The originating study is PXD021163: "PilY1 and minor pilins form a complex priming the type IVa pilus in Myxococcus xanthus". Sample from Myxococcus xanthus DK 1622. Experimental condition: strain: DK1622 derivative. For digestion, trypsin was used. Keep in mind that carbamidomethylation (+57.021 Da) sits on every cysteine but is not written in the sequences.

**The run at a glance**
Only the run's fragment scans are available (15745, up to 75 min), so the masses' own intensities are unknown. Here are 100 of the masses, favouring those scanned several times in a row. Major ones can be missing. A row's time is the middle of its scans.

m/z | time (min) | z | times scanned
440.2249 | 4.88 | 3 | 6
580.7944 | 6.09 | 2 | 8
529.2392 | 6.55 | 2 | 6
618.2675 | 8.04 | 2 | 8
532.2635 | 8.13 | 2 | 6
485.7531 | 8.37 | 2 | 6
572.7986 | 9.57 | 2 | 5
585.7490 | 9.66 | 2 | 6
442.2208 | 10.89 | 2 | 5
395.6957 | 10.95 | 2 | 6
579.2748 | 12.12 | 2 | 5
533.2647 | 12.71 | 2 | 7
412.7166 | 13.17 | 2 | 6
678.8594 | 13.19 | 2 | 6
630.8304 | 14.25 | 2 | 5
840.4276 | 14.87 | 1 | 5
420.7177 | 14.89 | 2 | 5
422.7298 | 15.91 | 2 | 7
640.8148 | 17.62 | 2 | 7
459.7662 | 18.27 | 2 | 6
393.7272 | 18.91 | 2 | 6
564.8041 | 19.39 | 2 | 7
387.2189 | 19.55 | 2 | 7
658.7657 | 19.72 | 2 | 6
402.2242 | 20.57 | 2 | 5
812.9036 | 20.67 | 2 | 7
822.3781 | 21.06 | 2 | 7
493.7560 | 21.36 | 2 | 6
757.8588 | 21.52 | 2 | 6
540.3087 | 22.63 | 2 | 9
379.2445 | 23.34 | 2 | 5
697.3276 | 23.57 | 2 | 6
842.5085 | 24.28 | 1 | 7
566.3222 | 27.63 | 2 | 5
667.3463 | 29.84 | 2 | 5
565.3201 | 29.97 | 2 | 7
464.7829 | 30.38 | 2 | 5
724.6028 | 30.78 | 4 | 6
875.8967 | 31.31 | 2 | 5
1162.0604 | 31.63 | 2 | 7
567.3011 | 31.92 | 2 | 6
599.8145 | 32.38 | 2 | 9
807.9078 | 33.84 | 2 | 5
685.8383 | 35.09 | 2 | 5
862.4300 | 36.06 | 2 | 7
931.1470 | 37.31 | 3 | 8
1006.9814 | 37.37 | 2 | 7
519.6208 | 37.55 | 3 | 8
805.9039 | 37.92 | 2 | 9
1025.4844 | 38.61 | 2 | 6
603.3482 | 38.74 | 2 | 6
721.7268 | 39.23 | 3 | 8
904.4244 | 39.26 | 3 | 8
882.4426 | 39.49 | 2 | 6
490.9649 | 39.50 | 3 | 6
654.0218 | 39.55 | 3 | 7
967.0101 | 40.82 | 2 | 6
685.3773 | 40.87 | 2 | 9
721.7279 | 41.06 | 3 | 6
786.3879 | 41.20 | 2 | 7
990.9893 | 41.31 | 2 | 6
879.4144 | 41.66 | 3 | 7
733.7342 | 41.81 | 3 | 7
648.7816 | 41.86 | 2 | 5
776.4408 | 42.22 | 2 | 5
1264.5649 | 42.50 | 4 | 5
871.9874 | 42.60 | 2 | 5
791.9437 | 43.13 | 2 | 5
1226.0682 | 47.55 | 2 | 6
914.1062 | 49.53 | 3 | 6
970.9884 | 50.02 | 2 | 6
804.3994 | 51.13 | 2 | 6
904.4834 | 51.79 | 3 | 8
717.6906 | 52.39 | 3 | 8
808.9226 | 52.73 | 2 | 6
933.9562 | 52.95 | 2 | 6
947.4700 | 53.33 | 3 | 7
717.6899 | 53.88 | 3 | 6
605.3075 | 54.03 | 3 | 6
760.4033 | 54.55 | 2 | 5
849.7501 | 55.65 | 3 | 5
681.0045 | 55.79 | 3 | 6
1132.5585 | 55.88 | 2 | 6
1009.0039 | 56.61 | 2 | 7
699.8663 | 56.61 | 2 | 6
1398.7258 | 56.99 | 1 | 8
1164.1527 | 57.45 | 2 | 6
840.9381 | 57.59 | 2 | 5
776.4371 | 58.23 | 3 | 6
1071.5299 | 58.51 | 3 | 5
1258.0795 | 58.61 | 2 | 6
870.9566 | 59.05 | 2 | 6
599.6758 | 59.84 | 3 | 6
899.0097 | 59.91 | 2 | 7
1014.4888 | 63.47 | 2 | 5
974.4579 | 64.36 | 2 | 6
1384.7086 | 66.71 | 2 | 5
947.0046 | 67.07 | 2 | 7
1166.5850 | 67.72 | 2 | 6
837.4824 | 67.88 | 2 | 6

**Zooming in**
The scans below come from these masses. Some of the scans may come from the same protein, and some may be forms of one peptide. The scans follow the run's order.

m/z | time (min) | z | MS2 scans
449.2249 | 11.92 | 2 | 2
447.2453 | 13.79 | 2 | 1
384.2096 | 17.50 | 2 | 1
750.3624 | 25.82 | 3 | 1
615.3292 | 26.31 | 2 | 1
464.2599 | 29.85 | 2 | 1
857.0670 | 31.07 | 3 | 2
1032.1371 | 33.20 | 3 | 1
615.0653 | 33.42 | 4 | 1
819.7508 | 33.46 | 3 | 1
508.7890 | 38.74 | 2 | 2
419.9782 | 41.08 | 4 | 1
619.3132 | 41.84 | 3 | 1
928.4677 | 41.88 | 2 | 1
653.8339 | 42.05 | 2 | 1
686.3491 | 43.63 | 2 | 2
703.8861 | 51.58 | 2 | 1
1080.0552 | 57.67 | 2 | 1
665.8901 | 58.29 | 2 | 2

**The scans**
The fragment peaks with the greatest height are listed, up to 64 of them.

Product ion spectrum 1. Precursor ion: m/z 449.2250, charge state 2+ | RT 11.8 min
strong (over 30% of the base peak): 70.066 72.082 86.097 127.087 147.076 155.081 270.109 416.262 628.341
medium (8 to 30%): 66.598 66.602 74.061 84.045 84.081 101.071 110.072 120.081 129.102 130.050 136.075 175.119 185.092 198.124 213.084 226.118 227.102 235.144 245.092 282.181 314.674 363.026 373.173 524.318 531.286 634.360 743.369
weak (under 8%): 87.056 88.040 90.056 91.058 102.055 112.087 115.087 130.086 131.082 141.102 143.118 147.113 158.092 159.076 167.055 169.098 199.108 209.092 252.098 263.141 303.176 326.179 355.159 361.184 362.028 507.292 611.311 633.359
Plausible peptides:
1. GPDPDLGAR (0.99)
From: TonB-dependent receptor (MXAN_6044, Q1CZJ4)
Fragment ions: y1 = 175.119; y3 = 303.176; y4 = 416.262; y5 = 531.286; y6 = 628.341; y6(2+) = 314.674; y7 = 743.369; b2 = 155.081; b3 = 270.109; y1-NH3 = 158.092; y6-NH3 = 611.311; b3-H2O = 252.098; a2 = 127.087; Imm-P = 70.066; Imm-L/I = 86.097; Imm-D = 88.040; Imm-R-NH3 = 112.087

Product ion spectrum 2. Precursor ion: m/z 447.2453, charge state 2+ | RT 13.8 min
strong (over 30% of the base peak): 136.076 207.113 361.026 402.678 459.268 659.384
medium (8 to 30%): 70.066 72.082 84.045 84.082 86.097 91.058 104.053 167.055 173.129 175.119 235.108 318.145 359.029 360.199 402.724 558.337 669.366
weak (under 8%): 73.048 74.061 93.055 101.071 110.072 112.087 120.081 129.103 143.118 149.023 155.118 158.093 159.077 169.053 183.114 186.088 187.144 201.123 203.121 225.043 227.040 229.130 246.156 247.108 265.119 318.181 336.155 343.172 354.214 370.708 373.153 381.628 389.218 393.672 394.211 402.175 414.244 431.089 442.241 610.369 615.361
Plausible peptides:
1. AYTVVNAR (0.99)
From: TonB-dependent receptor (MXAN_6044, Q1CZJ4)
Fragment ions: y1 = 175.119; y2 = 246.156; y3 = 360.199; y4 = 459.268; y5 = 558.337; y6 = 659.384; b2 = 235.108; b3 = 336.155; y1-NH3 = 158.093; y2-NH3 = 229.130; y3-NH3 = 343.172; y4-NH3 = 442.241; y7-H2O(2+) = 402.724; b3-H2O = 318.145; a2 = 207.113; TV-CO internal = 173.129; TV-H2O internal = 183.114; NA internal = 186.088; TV internal = 201.123; YT-H2O internal = 247.108; YT internal = 265.119; Imm-V = 72.082; Imm-T = 74.061; Imm-R-NH3 = 112.087; Imm-Y = 136.076

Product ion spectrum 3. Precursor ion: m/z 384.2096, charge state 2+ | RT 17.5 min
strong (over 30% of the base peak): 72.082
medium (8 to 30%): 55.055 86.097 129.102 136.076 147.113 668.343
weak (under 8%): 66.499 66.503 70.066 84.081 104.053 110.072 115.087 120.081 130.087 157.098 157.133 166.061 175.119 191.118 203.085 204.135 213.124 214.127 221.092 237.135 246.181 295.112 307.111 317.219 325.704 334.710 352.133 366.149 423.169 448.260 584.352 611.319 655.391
Plausible peptides:
1. VGYMAVK (0.99)
From: TonB-dependent receptor (MXAN_6044, Q1CZJ4)
Fragment ions: y1 = 147.113; y2 = 246.181; y3 = 317.219; y4 = 448.260; y5 = 611.319; y6 = 668.343; b2 = 157.098; y1-NH3 = 130.087; a2 = 129.102; MA internal = 203.085; GY internal = 221.092; YM internal = 295.112; GYM internal = 352.133; YMA internal = 366.149; GYMA internal = 423.169; Imm-V = 72.082; Imm-K-NH3 = 84.081; Imm-M = 104.053; Imm-Y = 136.076

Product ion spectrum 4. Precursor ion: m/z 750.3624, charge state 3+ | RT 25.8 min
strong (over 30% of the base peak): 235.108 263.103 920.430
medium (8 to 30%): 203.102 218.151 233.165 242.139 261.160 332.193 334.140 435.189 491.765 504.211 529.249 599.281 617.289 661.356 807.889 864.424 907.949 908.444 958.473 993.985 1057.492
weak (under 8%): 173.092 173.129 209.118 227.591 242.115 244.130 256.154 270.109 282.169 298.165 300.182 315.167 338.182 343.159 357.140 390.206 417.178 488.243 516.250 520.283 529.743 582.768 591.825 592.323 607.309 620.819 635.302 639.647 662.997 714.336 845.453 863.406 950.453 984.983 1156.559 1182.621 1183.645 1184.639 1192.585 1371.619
Plausible peptides:
1. DFATSIDKNTVHGSDSLENAK (0.99)
From: Nucleoside diphosphate kinase (ndk, Q1D6I7)
Fragment ions: y2 = 218.151; y3 = 332.193; y6 = 661.356; y8 = 863.406; y9 = 920.430; y10 = 1057.492; y10(2+) = 529.249; y11 = 1156.559; y15(2+) = 807.889; y16(2+) = 864.424; y17(2+) = 907.949; y18(2+) = 958.473; y19(2+) = 993.985; y19(3+) = 662.997; b2 = 263.103; b3 = 334.140; b4 = 435.189; b6 = 635.302; b11 = 1192.585; y3-NH3 = 315.167; y19-H2O(2+) = 984.983; b4-H2O = 417.178; b5-H2O = 504.211; b6-H2O = 617.289; a2 = 235.108; a6 = 607.309; AT internal = 173.092; DK internal = 244.130; TVH internal = 338.182; y17(2+) iso1 = 908.444

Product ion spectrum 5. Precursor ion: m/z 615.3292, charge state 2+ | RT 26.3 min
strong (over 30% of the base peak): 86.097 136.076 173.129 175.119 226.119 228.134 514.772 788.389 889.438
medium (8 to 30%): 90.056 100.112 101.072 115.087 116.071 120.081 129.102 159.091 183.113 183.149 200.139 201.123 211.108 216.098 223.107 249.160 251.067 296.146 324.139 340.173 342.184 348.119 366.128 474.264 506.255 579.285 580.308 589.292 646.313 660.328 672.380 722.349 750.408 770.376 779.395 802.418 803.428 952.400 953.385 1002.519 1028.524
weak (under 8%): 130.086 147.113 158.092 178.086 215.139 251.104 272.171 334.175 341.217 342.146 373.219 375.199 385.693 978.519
Plausible peptides:
1. LNLTQADVAER (0.99)
From: Transcriptional regulator (MXAN_6103, Q1CZD5)
Fragment ions: y1 = 175.119; y3 = 375.199; y4 = 474.264; y5 = 589.292; y6 = 660.328; y7 = 788.389; y8 = 889.438; y9 = 1002.519; b2 = 228.134; b3 = 341.217; y1-NH3 = 158.092; y7-H2O = 770.376; y7-H2O(2+) = 385.693; b2-NH3 = 211.108; a2 = 200.139; Imm-L/I = 86.097; Imm-Q = 101.072
Further peaks fit a co-eluting peptide: YSDLAVYQAAK, 2+, precursor 614.81. Ions: y1 = 147.113; b2 = 251.104; b3 = 366.128; y5 = 580.308; y7 = 750.408; y9 = 978.519

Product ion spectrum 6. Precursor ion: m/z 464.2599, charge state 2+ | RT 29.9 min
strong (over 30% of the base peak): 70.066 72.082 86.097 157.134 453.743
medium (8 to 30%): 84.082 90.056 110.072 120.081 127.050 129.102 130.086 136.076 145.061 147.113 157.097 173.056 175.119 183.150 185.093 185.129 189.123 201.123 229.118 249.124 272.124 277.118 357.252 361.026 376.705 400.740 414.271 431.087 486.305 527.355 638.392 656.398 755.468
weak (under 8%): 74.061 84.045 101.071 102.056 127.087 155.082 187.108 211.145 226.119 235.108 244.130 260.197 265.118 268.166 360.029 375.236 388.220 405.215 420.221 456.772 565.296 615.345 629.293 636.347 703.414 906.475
Plausible peptides:
1. GDVELGPLK (0.99)
From: TonB-dependent receptor (MXAN_6044, Q1CZJ4)
Fragment ions: y1 = 147.113; y2 = 260.197; y3 = 357.252; y4 = 414.271; y5 = 527.355; y6 = 656.398; y7 = 755.468; b2 = 173.056; b3 = 272.124; y1-H2O = 129.102; y1-NH3 = 130.086; y6-H2O = 638.392; a2 = 145.061; a3 = 244.130; GP-CO internal = 127.087; GP internal = 155.082; PL-CO internal = 183.150; VE-CO internal = 201.123; PL internal = 211.145; VE internal = 229.118; LGP internal = 268.166; Imm-P = 70.066; Imm-V = 72.082; Imm-E-H2O = 84.045; Imm-K-NH3 = 84.082; Imm-L/I = 86.097; Imm-E = 102.056

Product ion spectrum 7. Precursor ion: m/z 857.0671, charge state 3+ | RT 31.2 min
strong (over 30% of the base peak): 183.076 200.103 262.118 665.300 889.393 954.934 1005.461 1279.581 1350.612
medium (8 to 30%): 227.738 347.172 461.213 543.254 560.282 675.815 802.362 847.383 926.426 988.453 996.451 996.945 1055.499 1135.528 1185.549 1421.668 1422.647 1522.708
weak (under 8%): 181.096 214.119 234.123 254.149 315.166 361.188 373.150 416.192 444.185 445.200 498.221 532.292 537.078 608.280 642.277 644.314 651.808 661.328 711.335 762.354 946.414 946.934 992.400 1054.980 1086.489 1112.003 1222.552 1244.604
Plausible peptides:
1. AQFNVTGGTGNTAAGSFVSHGGSGTMR (0.99)
From: TonB-dependent receptor (MXAN_6044, Q1CZJ4)
Fragment ions: y6 = 608.280; y7 = 665.300; y8 = 802.362; y9 = 889.393; y9(2+) = 445.200; y10 = 988.453; y11 = 1135.528; y12 = 1222.552; y13 = 1279.581; y14 = 1350.612; y14(2+) = 675.815; y15 = 1421.668; y15(2+) = 711.335; y16 = 1522.708; y18(2+) = 847.383; y20(2+) = 926.426; y21(2+) = 954.934; y22(2+) = 1005.461; y23(2+) = 1054.980; y24(2+) = 1112.003; y25(2+) = 1185.549; b2 = 200.103; b3 = 347.172; b4 = 461.213; b5 = 560.282; b6 = 661.328; y21-NH3(2+) = 946.414; y22-H2O(2+) = 996.451; y22-NH3(2+) = 996.945; b2-NH3 = 183.076; b4-NH3 = 444.185; b5-NH3 = 543.254; b6-NH3 = 644.314; NV internal = 214.119; FN-CO internal = 234.123; FN internal = 262.118; NVT internal = 315.166; FNV internal = 361.188

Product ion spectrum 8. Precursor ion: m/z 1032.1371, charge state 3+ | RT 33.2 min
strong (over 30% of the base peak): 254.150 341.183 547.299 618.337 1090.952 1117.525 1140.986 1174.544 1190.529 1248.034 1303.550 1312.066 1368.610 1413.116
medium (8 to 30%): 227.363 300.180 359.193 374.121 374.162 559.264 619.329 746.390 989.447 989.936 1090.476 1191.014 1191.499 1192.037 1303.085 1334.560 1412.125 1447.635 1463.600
Plausible peptides:
1. LSASLQDVTSDRESAAECGPCNQAPQFR (0.99)
From: TonB-dependent receptor (MXAN_6044, Q1CZJ4)
Fragment ions: y4 = 547.299; y5 = 618.337; y6 = 746.390; y9(2+) = 559.264; y10 = 1174.544; y11 = 1334.560; y12 = 1463.600; y19(2+) = 1090.476; y20(2+) = 1140.986; y21(2+) = 1190.529; y22(2+) = 1248.034; y23(2+) = 1312.066; y24(2+) = 1368.610; y25(2+) = 1412.125; y26(2+) = 1447.635; b4 = 359.193; b11 = 1117.525; b19(2+) = 989.447; y23-NH3(2+) = 1303.550; b3-H2O = 254.150; b4-H2O = 341.183

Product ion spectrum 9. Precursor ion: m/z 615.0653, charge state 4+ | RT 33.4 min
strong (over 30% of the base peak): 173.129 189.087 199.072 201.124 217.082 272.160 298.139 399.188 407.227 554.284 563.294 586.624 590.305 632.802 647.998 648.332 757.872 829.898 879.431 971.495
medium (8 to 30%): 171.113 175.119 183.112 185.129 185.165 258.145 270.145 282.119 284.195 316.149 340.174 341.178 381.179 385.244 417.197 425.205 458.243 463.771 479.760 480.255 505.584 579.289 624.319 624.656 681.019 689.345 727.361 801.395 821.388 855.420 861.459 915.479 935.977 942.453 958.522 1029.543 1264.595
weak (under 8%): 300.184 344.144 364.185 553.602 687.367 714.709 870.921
Plausible peptides:
1. DTVTVALVGSHLGGAHSQHPFGNR (0.99)
From: TonB-dependent receptor (MXAN_6044, Q1CZJ4)
Fragment ions: y1 = 175.119; y5 = 590.305; y6 = 727.361; y6(2+) = 364.185; y7 = 855.420; y8 = 942.453; y12 = 1264.595; y12(2+) = 632.802; y13(2+) = 689.345; y14(2+) = 757.872; y14(3+) = 505.584; y15(2+) = 801.395; y16(2+) = 829.898; y16(3+) = 553.602; y17(2+) = 879.431; y17(3+) = 586.624; y18(2+) = 935.977; y18(3+) = 624.319; y19(2+) = 971.495; y19(3+) = 647.998; y20(3+) = 681.019; y21(3+) = 714.709; b2 = 217.082; b3 = 316.149; b4 = 417.197; y16-NH3(2+) = 821.388; y17-NH3(2+) = 870.921; b2-H2O = 199.072; b3-H2O = 298.139; b4-H2O = 399.188; a2 = 189.087; VA internal = 171.113; TV-CO internal = 173.129; TV-H2O internal = 183.112; AL internal = 185.129; TV internal = 201.124; TVA internal = 272.160; GSH internal = 282.119; VAL internal = 284.195; TVAL internal = 385.244; y18(3+) iso1 = 624.656; y19(3+) iso1 = 648.332

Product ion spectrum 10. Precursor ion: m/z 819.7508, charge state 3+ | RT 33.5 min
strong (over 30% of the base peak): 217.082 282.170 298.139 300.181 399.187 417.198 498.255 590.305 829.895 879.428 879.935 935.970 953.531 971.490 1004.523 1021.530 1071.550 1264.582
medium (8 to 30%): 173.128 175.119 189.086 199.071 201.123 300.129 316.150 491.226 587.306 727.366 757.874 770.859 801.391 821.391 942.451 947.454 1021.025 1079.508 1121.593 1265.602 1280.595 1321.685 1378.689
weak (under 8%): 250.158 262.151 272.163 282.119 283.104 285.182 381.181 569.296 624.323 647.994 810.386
Same neutral mass as scan 9, in a different charge state and at about the same time. Shared peaks include that scan's y8, y12, y14(2+), y15(2+), y16(2+), y17(2+), y18(2+) and y19(2+).
Plausible peptides:
1. DTVTVALVGSHLGGAHSQHPFGNR (0.99)
From: TonB-dependent receptor (MXAN_6044, Q1CZJ4)
Fragment ions: y1 = 175.119; y5 = 590.305; y6 = 727.366; y8 = 942.451; y9 = 1079.508; y12 = 1264.582; y14(2+) = 757.874; y15(2+) = 801.391; y16(2+) = 829.895; y17(2+) = 879.428; y18(2+) = 935.970; y19(2+) = 971.490; y20(2+) = 1021.025; y21(2+) = 1071.550; b2 = 217.082; b3 = 316.150; b4 = 417.198; b6 = 587.306; y16-NH3(2+) = 821.391; b2-H2O = 199.071; b3-H2O = 298.139; b4-H2O = 399.187; b5-H2O = 498.255; b6-H2O = 569.296; a2 = 189.086; TV-CO internal = 173.128; TV internal = 201.123; TVA internal = 272.163; GSH internal = 282.119; y17(2+) iso1 = 879.935; y20(2+) iso1 = 1021.530

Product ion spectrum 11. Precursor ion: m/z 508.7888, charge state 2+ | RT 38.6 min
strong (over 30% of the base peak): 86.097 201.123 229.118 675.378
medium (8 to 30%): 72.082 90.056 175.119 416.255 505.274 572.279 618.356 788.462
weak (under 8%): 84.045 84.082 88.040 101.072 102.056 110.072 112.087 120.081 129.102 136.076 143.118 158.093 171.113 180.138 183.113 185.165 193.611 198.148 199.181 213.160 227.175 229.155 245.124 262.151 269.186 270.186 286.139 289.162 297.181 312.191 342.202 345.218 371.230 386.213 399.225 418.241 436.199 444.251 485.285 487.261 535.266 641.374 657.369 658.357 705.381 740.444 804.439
Plausible peptides:
1. DLIGLSGVSR (0.99)
From: TonB-dependent receptor (MXAN_6044, Q1CZJ4)
Fragment ions: y1 = 175.119; y2 = 262.151; y4 = 418.241; y5 = 505.274; y6 = 618.356; y7 = 675.378; y8 = 788.462; b2 = 229.118; b3 = 342.202; b4 = 399.225; y1-NH3 = 158.093; y2-NH3 = 245.124; y5-H2O = 487.261; y7-H2O = 657.369; y7-NH3 = 658.357; a1 = 88.040; a2 = 201.123; a4 = 371.230; IG-CO internal = 143.118; IG internal = 171.113; LI-CO internal = 199.181; LI internal = 227.175; Imm-V = 72.082; Imm-L/I = 86.097; Imm-R-NH3 = 112.087

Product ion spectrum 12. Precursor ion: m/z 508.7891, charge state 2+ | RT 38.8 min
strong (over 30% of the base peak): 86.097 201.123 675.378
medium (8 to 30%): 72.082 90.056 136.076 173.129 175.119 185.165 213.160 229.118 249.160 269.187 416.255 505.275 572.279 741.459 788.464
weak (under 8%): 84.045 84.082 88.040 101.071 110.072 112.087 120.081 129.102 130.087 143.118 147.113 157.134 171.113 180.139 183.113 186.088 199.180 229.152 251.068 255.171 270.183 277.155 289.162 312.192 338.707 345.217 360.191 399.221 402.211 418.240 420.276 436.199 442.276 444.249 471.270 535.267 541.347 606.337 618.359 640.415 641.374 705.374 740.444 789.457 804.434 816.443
The same precursor as scan 11 and at about the same time. Shared peaks include scan 11's b2, b4, y1, y4, y5, y6, y7 and y8.
Plausible peptides:
1. DLIGLSGVSR (0.99)
From: TonB-dependent receptor (MXAN_6044, Q1CZJ4)
Fragment ions: y1 = 175.119; y4 = 418.240; y5 = 505.275; y6 = 618.359; y7 = 675.378; y8 = 788.464; b2 = 229.118; b4 = 399.221; y9-H2O(2+) = 442.276; a1 = 88.040; a2 = 201.123; IG-CO internal = 143.118; IG internal = 171.113; Imm-V = 72.082; Imm-L/I = 86.097; Imm-R-NH3 = 112.087

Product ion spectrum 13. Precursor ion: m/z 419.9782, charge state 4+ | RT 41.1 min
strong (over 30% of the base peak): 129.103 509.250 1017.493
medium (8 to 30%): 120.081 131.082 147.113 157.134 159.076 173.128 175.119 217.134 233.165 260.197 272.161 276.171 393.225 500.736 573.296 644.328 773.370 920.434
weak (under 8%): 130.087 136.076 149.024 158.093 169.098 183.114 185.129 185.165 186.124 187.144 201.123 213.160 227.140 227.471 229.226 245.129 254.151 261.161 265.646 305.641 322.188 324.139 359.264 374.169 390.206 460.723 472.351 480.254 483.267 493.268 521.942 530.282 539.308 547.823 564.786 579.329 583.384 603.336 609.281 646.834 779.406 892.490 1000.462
Plausible peptides:
1. ISALFKPFENHAFR (0.99)
From: TonB-dependent receptor (MXAN_6044, Q1CZJ4)
Fragment ions: y1 = 175.119; y2 = 322.188; y3 = 393.225; y4 = 530.282; y4(2+) = 265.646; y5 = 644.328; y6 = 773.370; y7 = 920.434; y7(2+) = 460.723; y8 = 1017.493; y8(2+) = 509.250; y9(2+) = 573.296; y10(2+) = 646.834; y13(3+) = 521.942; b2 = 201.123; b3 = 272.161; y1-NH3 = 158.093; y8-NH3 = 1000.462; y8-NH3(2+) = 500.736; y9-NH3(2+) = 564.786; b2-H2O = 183.114; b3-H2O = 254.151; a2 = 173.128; SA-CO internal = 131.082; AL-CO internal = 157.134; SA internal = 159.076; AL internal = 185.129; PF-CO internal = 217.134; LF-CO internal = 233.165; PF internal = 245.129; LF internal = 261.161; FK internal = 276.171; PFE internal = 374.169; Imm-F = 120.081

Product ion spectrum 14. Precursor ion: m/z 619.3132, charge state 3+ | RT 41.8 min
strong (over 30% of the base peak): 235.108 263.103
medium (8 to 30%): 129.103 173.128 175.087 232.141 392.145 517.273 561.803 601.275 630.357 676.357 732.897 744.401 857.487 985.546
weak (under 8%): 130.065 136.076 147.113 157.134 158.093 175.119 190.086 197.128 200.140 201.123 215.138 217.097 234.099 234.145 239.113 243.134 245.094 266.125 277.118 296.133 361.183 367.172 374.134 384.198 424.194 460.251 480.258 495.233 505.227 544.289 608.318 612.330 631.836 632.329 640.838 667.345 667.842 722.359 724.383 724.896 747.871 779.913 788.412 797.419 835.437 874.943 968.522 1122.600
Plausible peptides:
1. DFELAGTHQLNIGVEGR (0.99)
From: TonB-dependent receptor (MXAN_6044, Q1CZJ4)
Fragment ions: y1 = 175.119; y2 = 232.141; y3 = 361.183; y4 = 460.251; y5 = 517.273; y6 = 630.357; y7 = 744.401; y8 = 857.487; y9 = 985.546; y10 = 1122.600; y10(2+) = 561.803; y11(2+) = 612.330; y12(2+) = 640.838; y13(2+) = 676.357; y14(2+) = 732.897; y15(2+) = 797.419; b2 = 263.103; b3 = 392.145; b4 = 505.227; y1-NH3 = 158.093; y9-NH3 = 968.522; y12-H2O(2+) = 631.836; y12-NH3(2+) = 632.329; y13-H2O(2+) = 667.345; y13-NH3(2+) = 667.842; y14-NH3(2+) = 724.383; y15-H2O(2+) = 788.412; b2-H2O = 245.094; b3-H2O = 374.134; a2 = 235.108; EL-CO internal = 215.138; TH internal = 239.113; EL internal = 243.134; HQ internal = 266.125; FE internal = 277.118; GTH internal = 296.133; THQ internal = 367.172; GTHQ internal = 424.194; THQL internal = 480.258

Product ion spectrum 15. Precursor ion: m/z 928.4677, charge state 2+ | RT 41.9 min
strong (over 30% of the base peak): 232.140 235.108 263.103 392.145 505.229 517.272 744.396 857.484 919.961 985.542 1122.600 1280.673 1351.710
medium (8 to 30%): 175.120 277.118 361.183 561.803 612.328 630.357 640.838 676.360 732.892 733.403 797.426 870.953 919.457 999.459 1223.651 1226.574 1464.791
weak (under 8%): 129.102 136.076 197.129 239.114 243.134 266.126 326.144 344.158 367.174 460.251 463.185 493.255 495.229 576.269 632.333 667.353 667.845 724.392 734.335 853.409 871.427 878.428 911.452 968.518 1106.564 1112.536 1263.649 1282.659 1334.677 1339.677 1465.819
Same neutral mass as scan 14, at another charge and at about the same time. Recurring here: scan 14's y9, y10, y10(2+), y11(2+), y12(2+), y13(2+), y14(2+) and y15(2+).
Plausible peptides:
1. DFELAGTHQLNIGVEGR (0.99)
From: TonB-dependent receptor (MXAN_6044, Q1CZJ4)
Fragment ions: y1 = 175.120; y2 = 232.140; y3 = 361.183; y4 = 460.251; y5 = 517.272; y6 = 630.357; y7 = 744.396; y8 = 857.484; y9 = 985.542; y10 = 1122.600; y10(2+) = 561.803; y11 = 1223.651; y11(2+) = 612.328; y12 = 1280.673; y12(2+) = 640.838; y13 = 1351.710; y13(2+) = 676.360; y14 = 1464.791; y14(2+) = 732.892; y15(2+) = 797.426; y16(2+) = 870.953; b2 = 263.103; b3 = 392.145; b4 = 505.229; b5 = 576.269; b7 = 734.335; b9 = 999.459; b10 = 1112.536; b11 = 1226.574; y3-NH3 = 344.158; y9-NH3 = 968.518; y12-NH3 = 1263.649; y13-NH3 = 1334.677; y13-H2O(2+) = 667.353; y13-NH3(2+) = 667.845; y14-NH3(2+) = 724.392; a2 = 235.108; prec-H2O(2+) = 919.457; prec-NH3(2+) = 919.961; TH internal = 239.114; EL internal = 243.134; HQ internal = 266.126; FE internal = 277.118; THQ internal = 367.174; HQLN internal = 493.255

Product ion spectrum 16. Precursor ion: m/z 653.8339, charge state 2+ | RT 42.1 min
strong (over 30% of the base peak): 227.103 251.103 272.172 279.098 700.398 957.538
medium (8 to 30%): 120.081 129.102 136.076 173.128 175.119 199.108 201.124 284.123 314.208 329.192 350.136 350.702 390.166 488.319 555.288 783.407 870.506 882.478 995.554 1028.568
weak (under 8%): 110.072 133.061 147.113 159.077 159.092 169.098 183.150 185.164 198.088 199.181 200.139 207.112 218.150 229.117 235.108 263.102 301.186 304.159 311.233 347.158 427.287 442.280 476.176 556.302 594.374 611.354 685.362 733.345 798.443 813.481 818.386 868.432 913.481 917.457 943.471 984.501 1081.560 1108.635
Plausible peptides:
1. DYASGLPDVTLR (0.99)
From: TonB-dependent receptor (MXAN_6044, Q1CZJ4)
Fragment ions: y1 = 175.119; y4 = 488.319; y6 = 700.398; y6(2+) = 350.702; y7 = 813.481; y8 = 870.506; y9 = 957.538; y10 = 1028.568; b2 = 279.098; b3 = 350.136; b5-H2O = 476.176; a2 = 251.103; AS internal = 159.077; VT-CO internal = 173.128; VT internal = 201.124; YA-CO internal = 207.112; YA internal = 235.108; VTL internal = 314.208; Imm-Y = 136.076

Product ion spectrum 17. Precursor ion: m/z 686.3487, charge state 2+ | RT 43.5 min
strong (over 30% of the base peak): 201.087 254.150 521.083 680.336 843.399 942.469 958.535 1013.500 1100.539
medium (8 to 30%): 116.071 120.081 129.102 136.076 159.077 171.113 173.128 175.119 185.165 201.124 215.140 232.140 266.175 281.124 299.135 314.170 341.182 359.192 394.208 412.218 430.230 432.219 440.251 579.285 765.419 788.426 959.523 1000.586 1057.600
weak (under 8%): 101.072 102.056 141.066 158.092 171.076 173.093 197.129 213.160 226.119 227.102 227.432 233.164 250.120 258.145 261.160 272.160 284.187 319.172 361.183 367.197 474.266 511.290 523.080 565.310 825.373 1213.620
Plausible peptides:
1. ASLSAVYTFAEGR (0.99)
From: TonB-dependent receptor (MXAN_6044, Q1CZJ4)
Fragment ions: y1 = 175.119; y2 = 232.140; y3 = 361.183; y4 = 432.219; y5 = 579.285; y6 = 680.336; y7 = 843.399; y8 = 942.469; y9 = 1013.500; y10 = 1100.539; y11 = 1213.620; b2 = 159.077; b3 = 272.160; b4 = 359.192; b5 = 430.230; y1-NH3 = 158.092; b2-H2O = 141.066; b3-H2O = 254.150; b4-H2O = 341.182; b5-H2O = 412.218; b6-H2O = 511.290; AV internal = 171.113; AE-CO internal = 173.093; SL-CO internal = 173.128; AE internal = 201.087; SL internal = 201.124; SAV internal = 258.145; Imm-E = 102.056; Imm-F = 120.081; Imm-Y = 136.076

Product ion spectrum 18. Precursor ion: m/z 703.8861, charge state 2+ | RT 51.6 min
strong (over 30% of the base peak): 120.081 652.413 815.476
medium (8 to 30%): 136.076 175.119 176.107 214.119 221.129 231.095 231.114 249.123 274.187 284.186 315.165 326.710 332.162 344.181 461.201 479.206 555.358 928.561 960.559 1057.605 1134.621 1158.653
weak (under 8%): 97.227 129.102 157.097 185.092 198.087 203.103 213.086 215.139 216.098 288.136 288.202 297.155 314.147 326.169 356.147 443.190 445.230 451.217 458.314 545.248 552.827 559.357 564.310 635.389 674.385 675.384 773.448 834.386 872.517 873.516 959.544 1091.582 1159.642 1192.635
Plausible peptides:
1. FTTEIYPPGLLR (0.99)
From: TonB-dependent receptor (MXAN_6044, Q1CZJ4)
Fragment ions: y1 = 175.119; y2 = 288.202; y4 = 458.314; y5 = 555.358; y6 = 652.413; y6(2+) = 326.710; y7 = 815.476; y8 = 928.561; y9 = 1057.605; y10 = 1158.653; b2 = 249.123; b4 = 479.206; y6-NH3 = 635.389; b2-H2O = 231.114; b3-H2O = 332.162; b4-H2O = 461.201; a2 = 221.129; a4 = 451.217; TT-H2O internal = 185.092; TT internal = 203.103; TEI-H2O internal = 326.169; TEI internal = 344.181; TTEI internal = 445.230; Imm-F = 120.081; Imm-Y = 136.076

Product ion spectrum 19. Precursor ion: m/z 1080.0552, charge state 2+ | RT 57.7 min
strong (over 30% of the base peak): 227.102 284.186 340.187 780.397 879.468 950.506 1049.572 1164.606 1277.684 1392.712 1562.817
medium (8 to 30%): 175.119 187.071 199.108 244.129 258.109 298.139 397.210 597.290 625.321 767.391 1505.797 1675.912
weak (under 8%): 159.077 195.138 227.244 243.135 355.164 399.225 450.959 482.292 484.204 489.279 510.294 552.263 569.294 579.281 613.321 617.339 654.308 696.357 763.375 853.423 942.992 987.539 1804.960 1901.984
Plausible peptides:
1. GEAPELGIDLDVAVYQNTVR (0.99)
From: TonB-dependent receptor (MXAN_6044, Q1CZJ4)
Fragment ions: y1 = 175.119; y4 = 489.279; y5 = 617.339; y6 = 780.397; y7 = 879.468; y8 = 950.506; y9 = 1049.572; y10 = 1164.606; y11 = 1277.684; y12 = 1392.712; y13 = 1505.797; y14 = 1562.817; y15 = 1675.912; y16 = 1804.960; y17 = 1901.984; b2 = 187.071; b3 = 258.109; b4 = 355.164; b5 = 484.204; b6 = 597.290; b7 = 654.308; b8 = 767.391; y6-NH3 = 763.375; y17-NH3(2+) = 942.992; b6-H2O = 579.281; a2 = 159.077; a6 = 569.294; PE-CO internal = 199.108; PE internal = 227.102; EL internal = 243.135; EAP internal = 298.139; PEL internal = 340.187; PELG internal = 397.210; LGID internal = 399.225; PELGI internal = 510.294; PELGID internal = 625.321

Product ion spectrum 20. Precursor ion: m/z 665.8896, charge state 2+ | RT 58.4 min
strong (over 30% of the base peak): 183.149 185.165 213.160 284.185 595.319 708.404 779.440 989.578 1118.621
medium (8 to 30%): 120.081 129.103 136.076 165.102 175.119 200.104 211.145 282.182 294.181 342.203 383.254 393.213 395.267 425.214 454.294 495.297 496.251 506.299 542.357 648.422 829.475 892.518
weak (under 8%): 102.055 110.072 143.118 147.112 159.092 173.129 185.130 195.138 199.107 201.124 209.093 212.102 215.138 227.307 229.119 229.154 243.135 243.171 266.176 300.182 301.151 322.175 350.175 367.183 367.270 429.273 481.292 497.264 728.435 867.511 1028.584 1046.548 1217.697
Plausible peptides:
1. IVEPLALVASYR (0.99)
From: TonB-dependent receptor (MXAN_6044, Q1CZJ4)
Fragment ions: y1 = 175.119; y3 = 425.214; y4 = 496.251; y5 = 595.319; y6 = 708.404; y7 = 779.440; y8 = 892.518; y9 = 989.578; y9(2+) = 495.297; y10 = 1118.621; y11 = 1217.697; b2 = 213.160; b3 = 342.203; a2 = 185.165; PL-CO internal = 183.149; LA internal = 185.130; VE-CO internal = 201.124; PL internal = 211.145; VE internal = 229.119; PLA internal = 282.182; PLAL internal = 395.267; Imm-E = 102.055; Imm-Y = 136.076

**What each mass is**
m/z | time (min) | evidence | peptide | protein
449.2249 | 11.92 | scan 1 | GPDPDLGAR | TonB-dependent receptor (Q1CZJ4)
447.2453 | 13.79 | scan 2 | AYTVVNAR | TonB-dependent receptor (Q1CZJ4)
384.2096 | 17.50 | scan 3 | VGYMAVK | TonB-dependent receptor (Q1CZJ4)
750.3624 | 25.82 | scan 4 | DFATSIDKNTVHGSDSLENAK | ndk
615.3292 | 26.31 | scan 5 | LNLTQADVAER | Transcriptional regulator (Q1CZD5)
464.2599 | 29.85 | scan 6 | GDVELGPLK | TonB-dependent receptor (Q1CZJ4)
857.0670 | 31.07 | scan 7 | AQFNVTGGTGNTAAGSFVSHGGSGTMR | TonB-dependent receptor (Q1CZJ4)
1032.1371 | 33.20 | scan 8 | LSASLQDVTSDRESAAECGPCNQAPQFR | TonB-dependent receptor (Q1CZJ4)
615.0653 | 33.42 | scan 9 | DTVTVALVGSHLGGAHSQHPFGNR | TonB-dependent receptor (Q1CZJ4)
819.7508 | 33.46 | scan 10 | DTVTVALVGSHLGGAHSQHPFGNR | TonB-dependent receptor (Q1CZJ4)
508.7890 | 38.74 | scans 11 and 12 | DLIGLSGVSR | TonB-dependent receptor (Q1CZJ4)
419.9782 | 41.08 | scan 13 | ISALFKPFENHAFR | TonB-dependent receptor (Q1CZJ4)
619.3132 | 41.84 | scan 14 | DFELAGTHQLNIGVEGR | TonB-dependent receptor (Q1CZJ4)
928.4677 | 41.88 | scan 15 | DFELAGTHQLNIGVEGR | TonB-dependent receptor (Q1CZJ4)
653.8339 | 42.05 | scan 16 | DYASGLPDVTLR | TonB-dependent receptor (Q1CZJ4)
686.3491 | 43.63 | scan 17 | ASLSAVYTFAEGR | TonB-dependent receptor (Q1CZJ4)
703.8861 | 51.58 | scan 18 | FTTEIYPPGLLR | TonB-dependent receptor (Q1CZJ4)
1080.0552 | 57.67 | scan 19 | GEAPELGIDLDVAVYQNTVR | TonB-dependent receptor (Q1CZJ4)
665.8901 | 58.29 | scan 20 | IVEPLALVASYR | TonB-dependent receptor (Q1CZJ4)

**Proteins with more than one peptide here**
- Scans 1, 2, 3, 6, 7, 8, 9, 10, 11, 12, 13, 14, 15, 16, 17, 18, 19 and 20: 15 peptides of TonB-dependent receptor (MXAN_6044, Q1CZJ4). These scans cover residues 172-198, 214-234, 238-250, 261-272, 285-293, 335-351, 380-391, 411-424, 477-506, 555-582 and 631-669 of its 682 residues.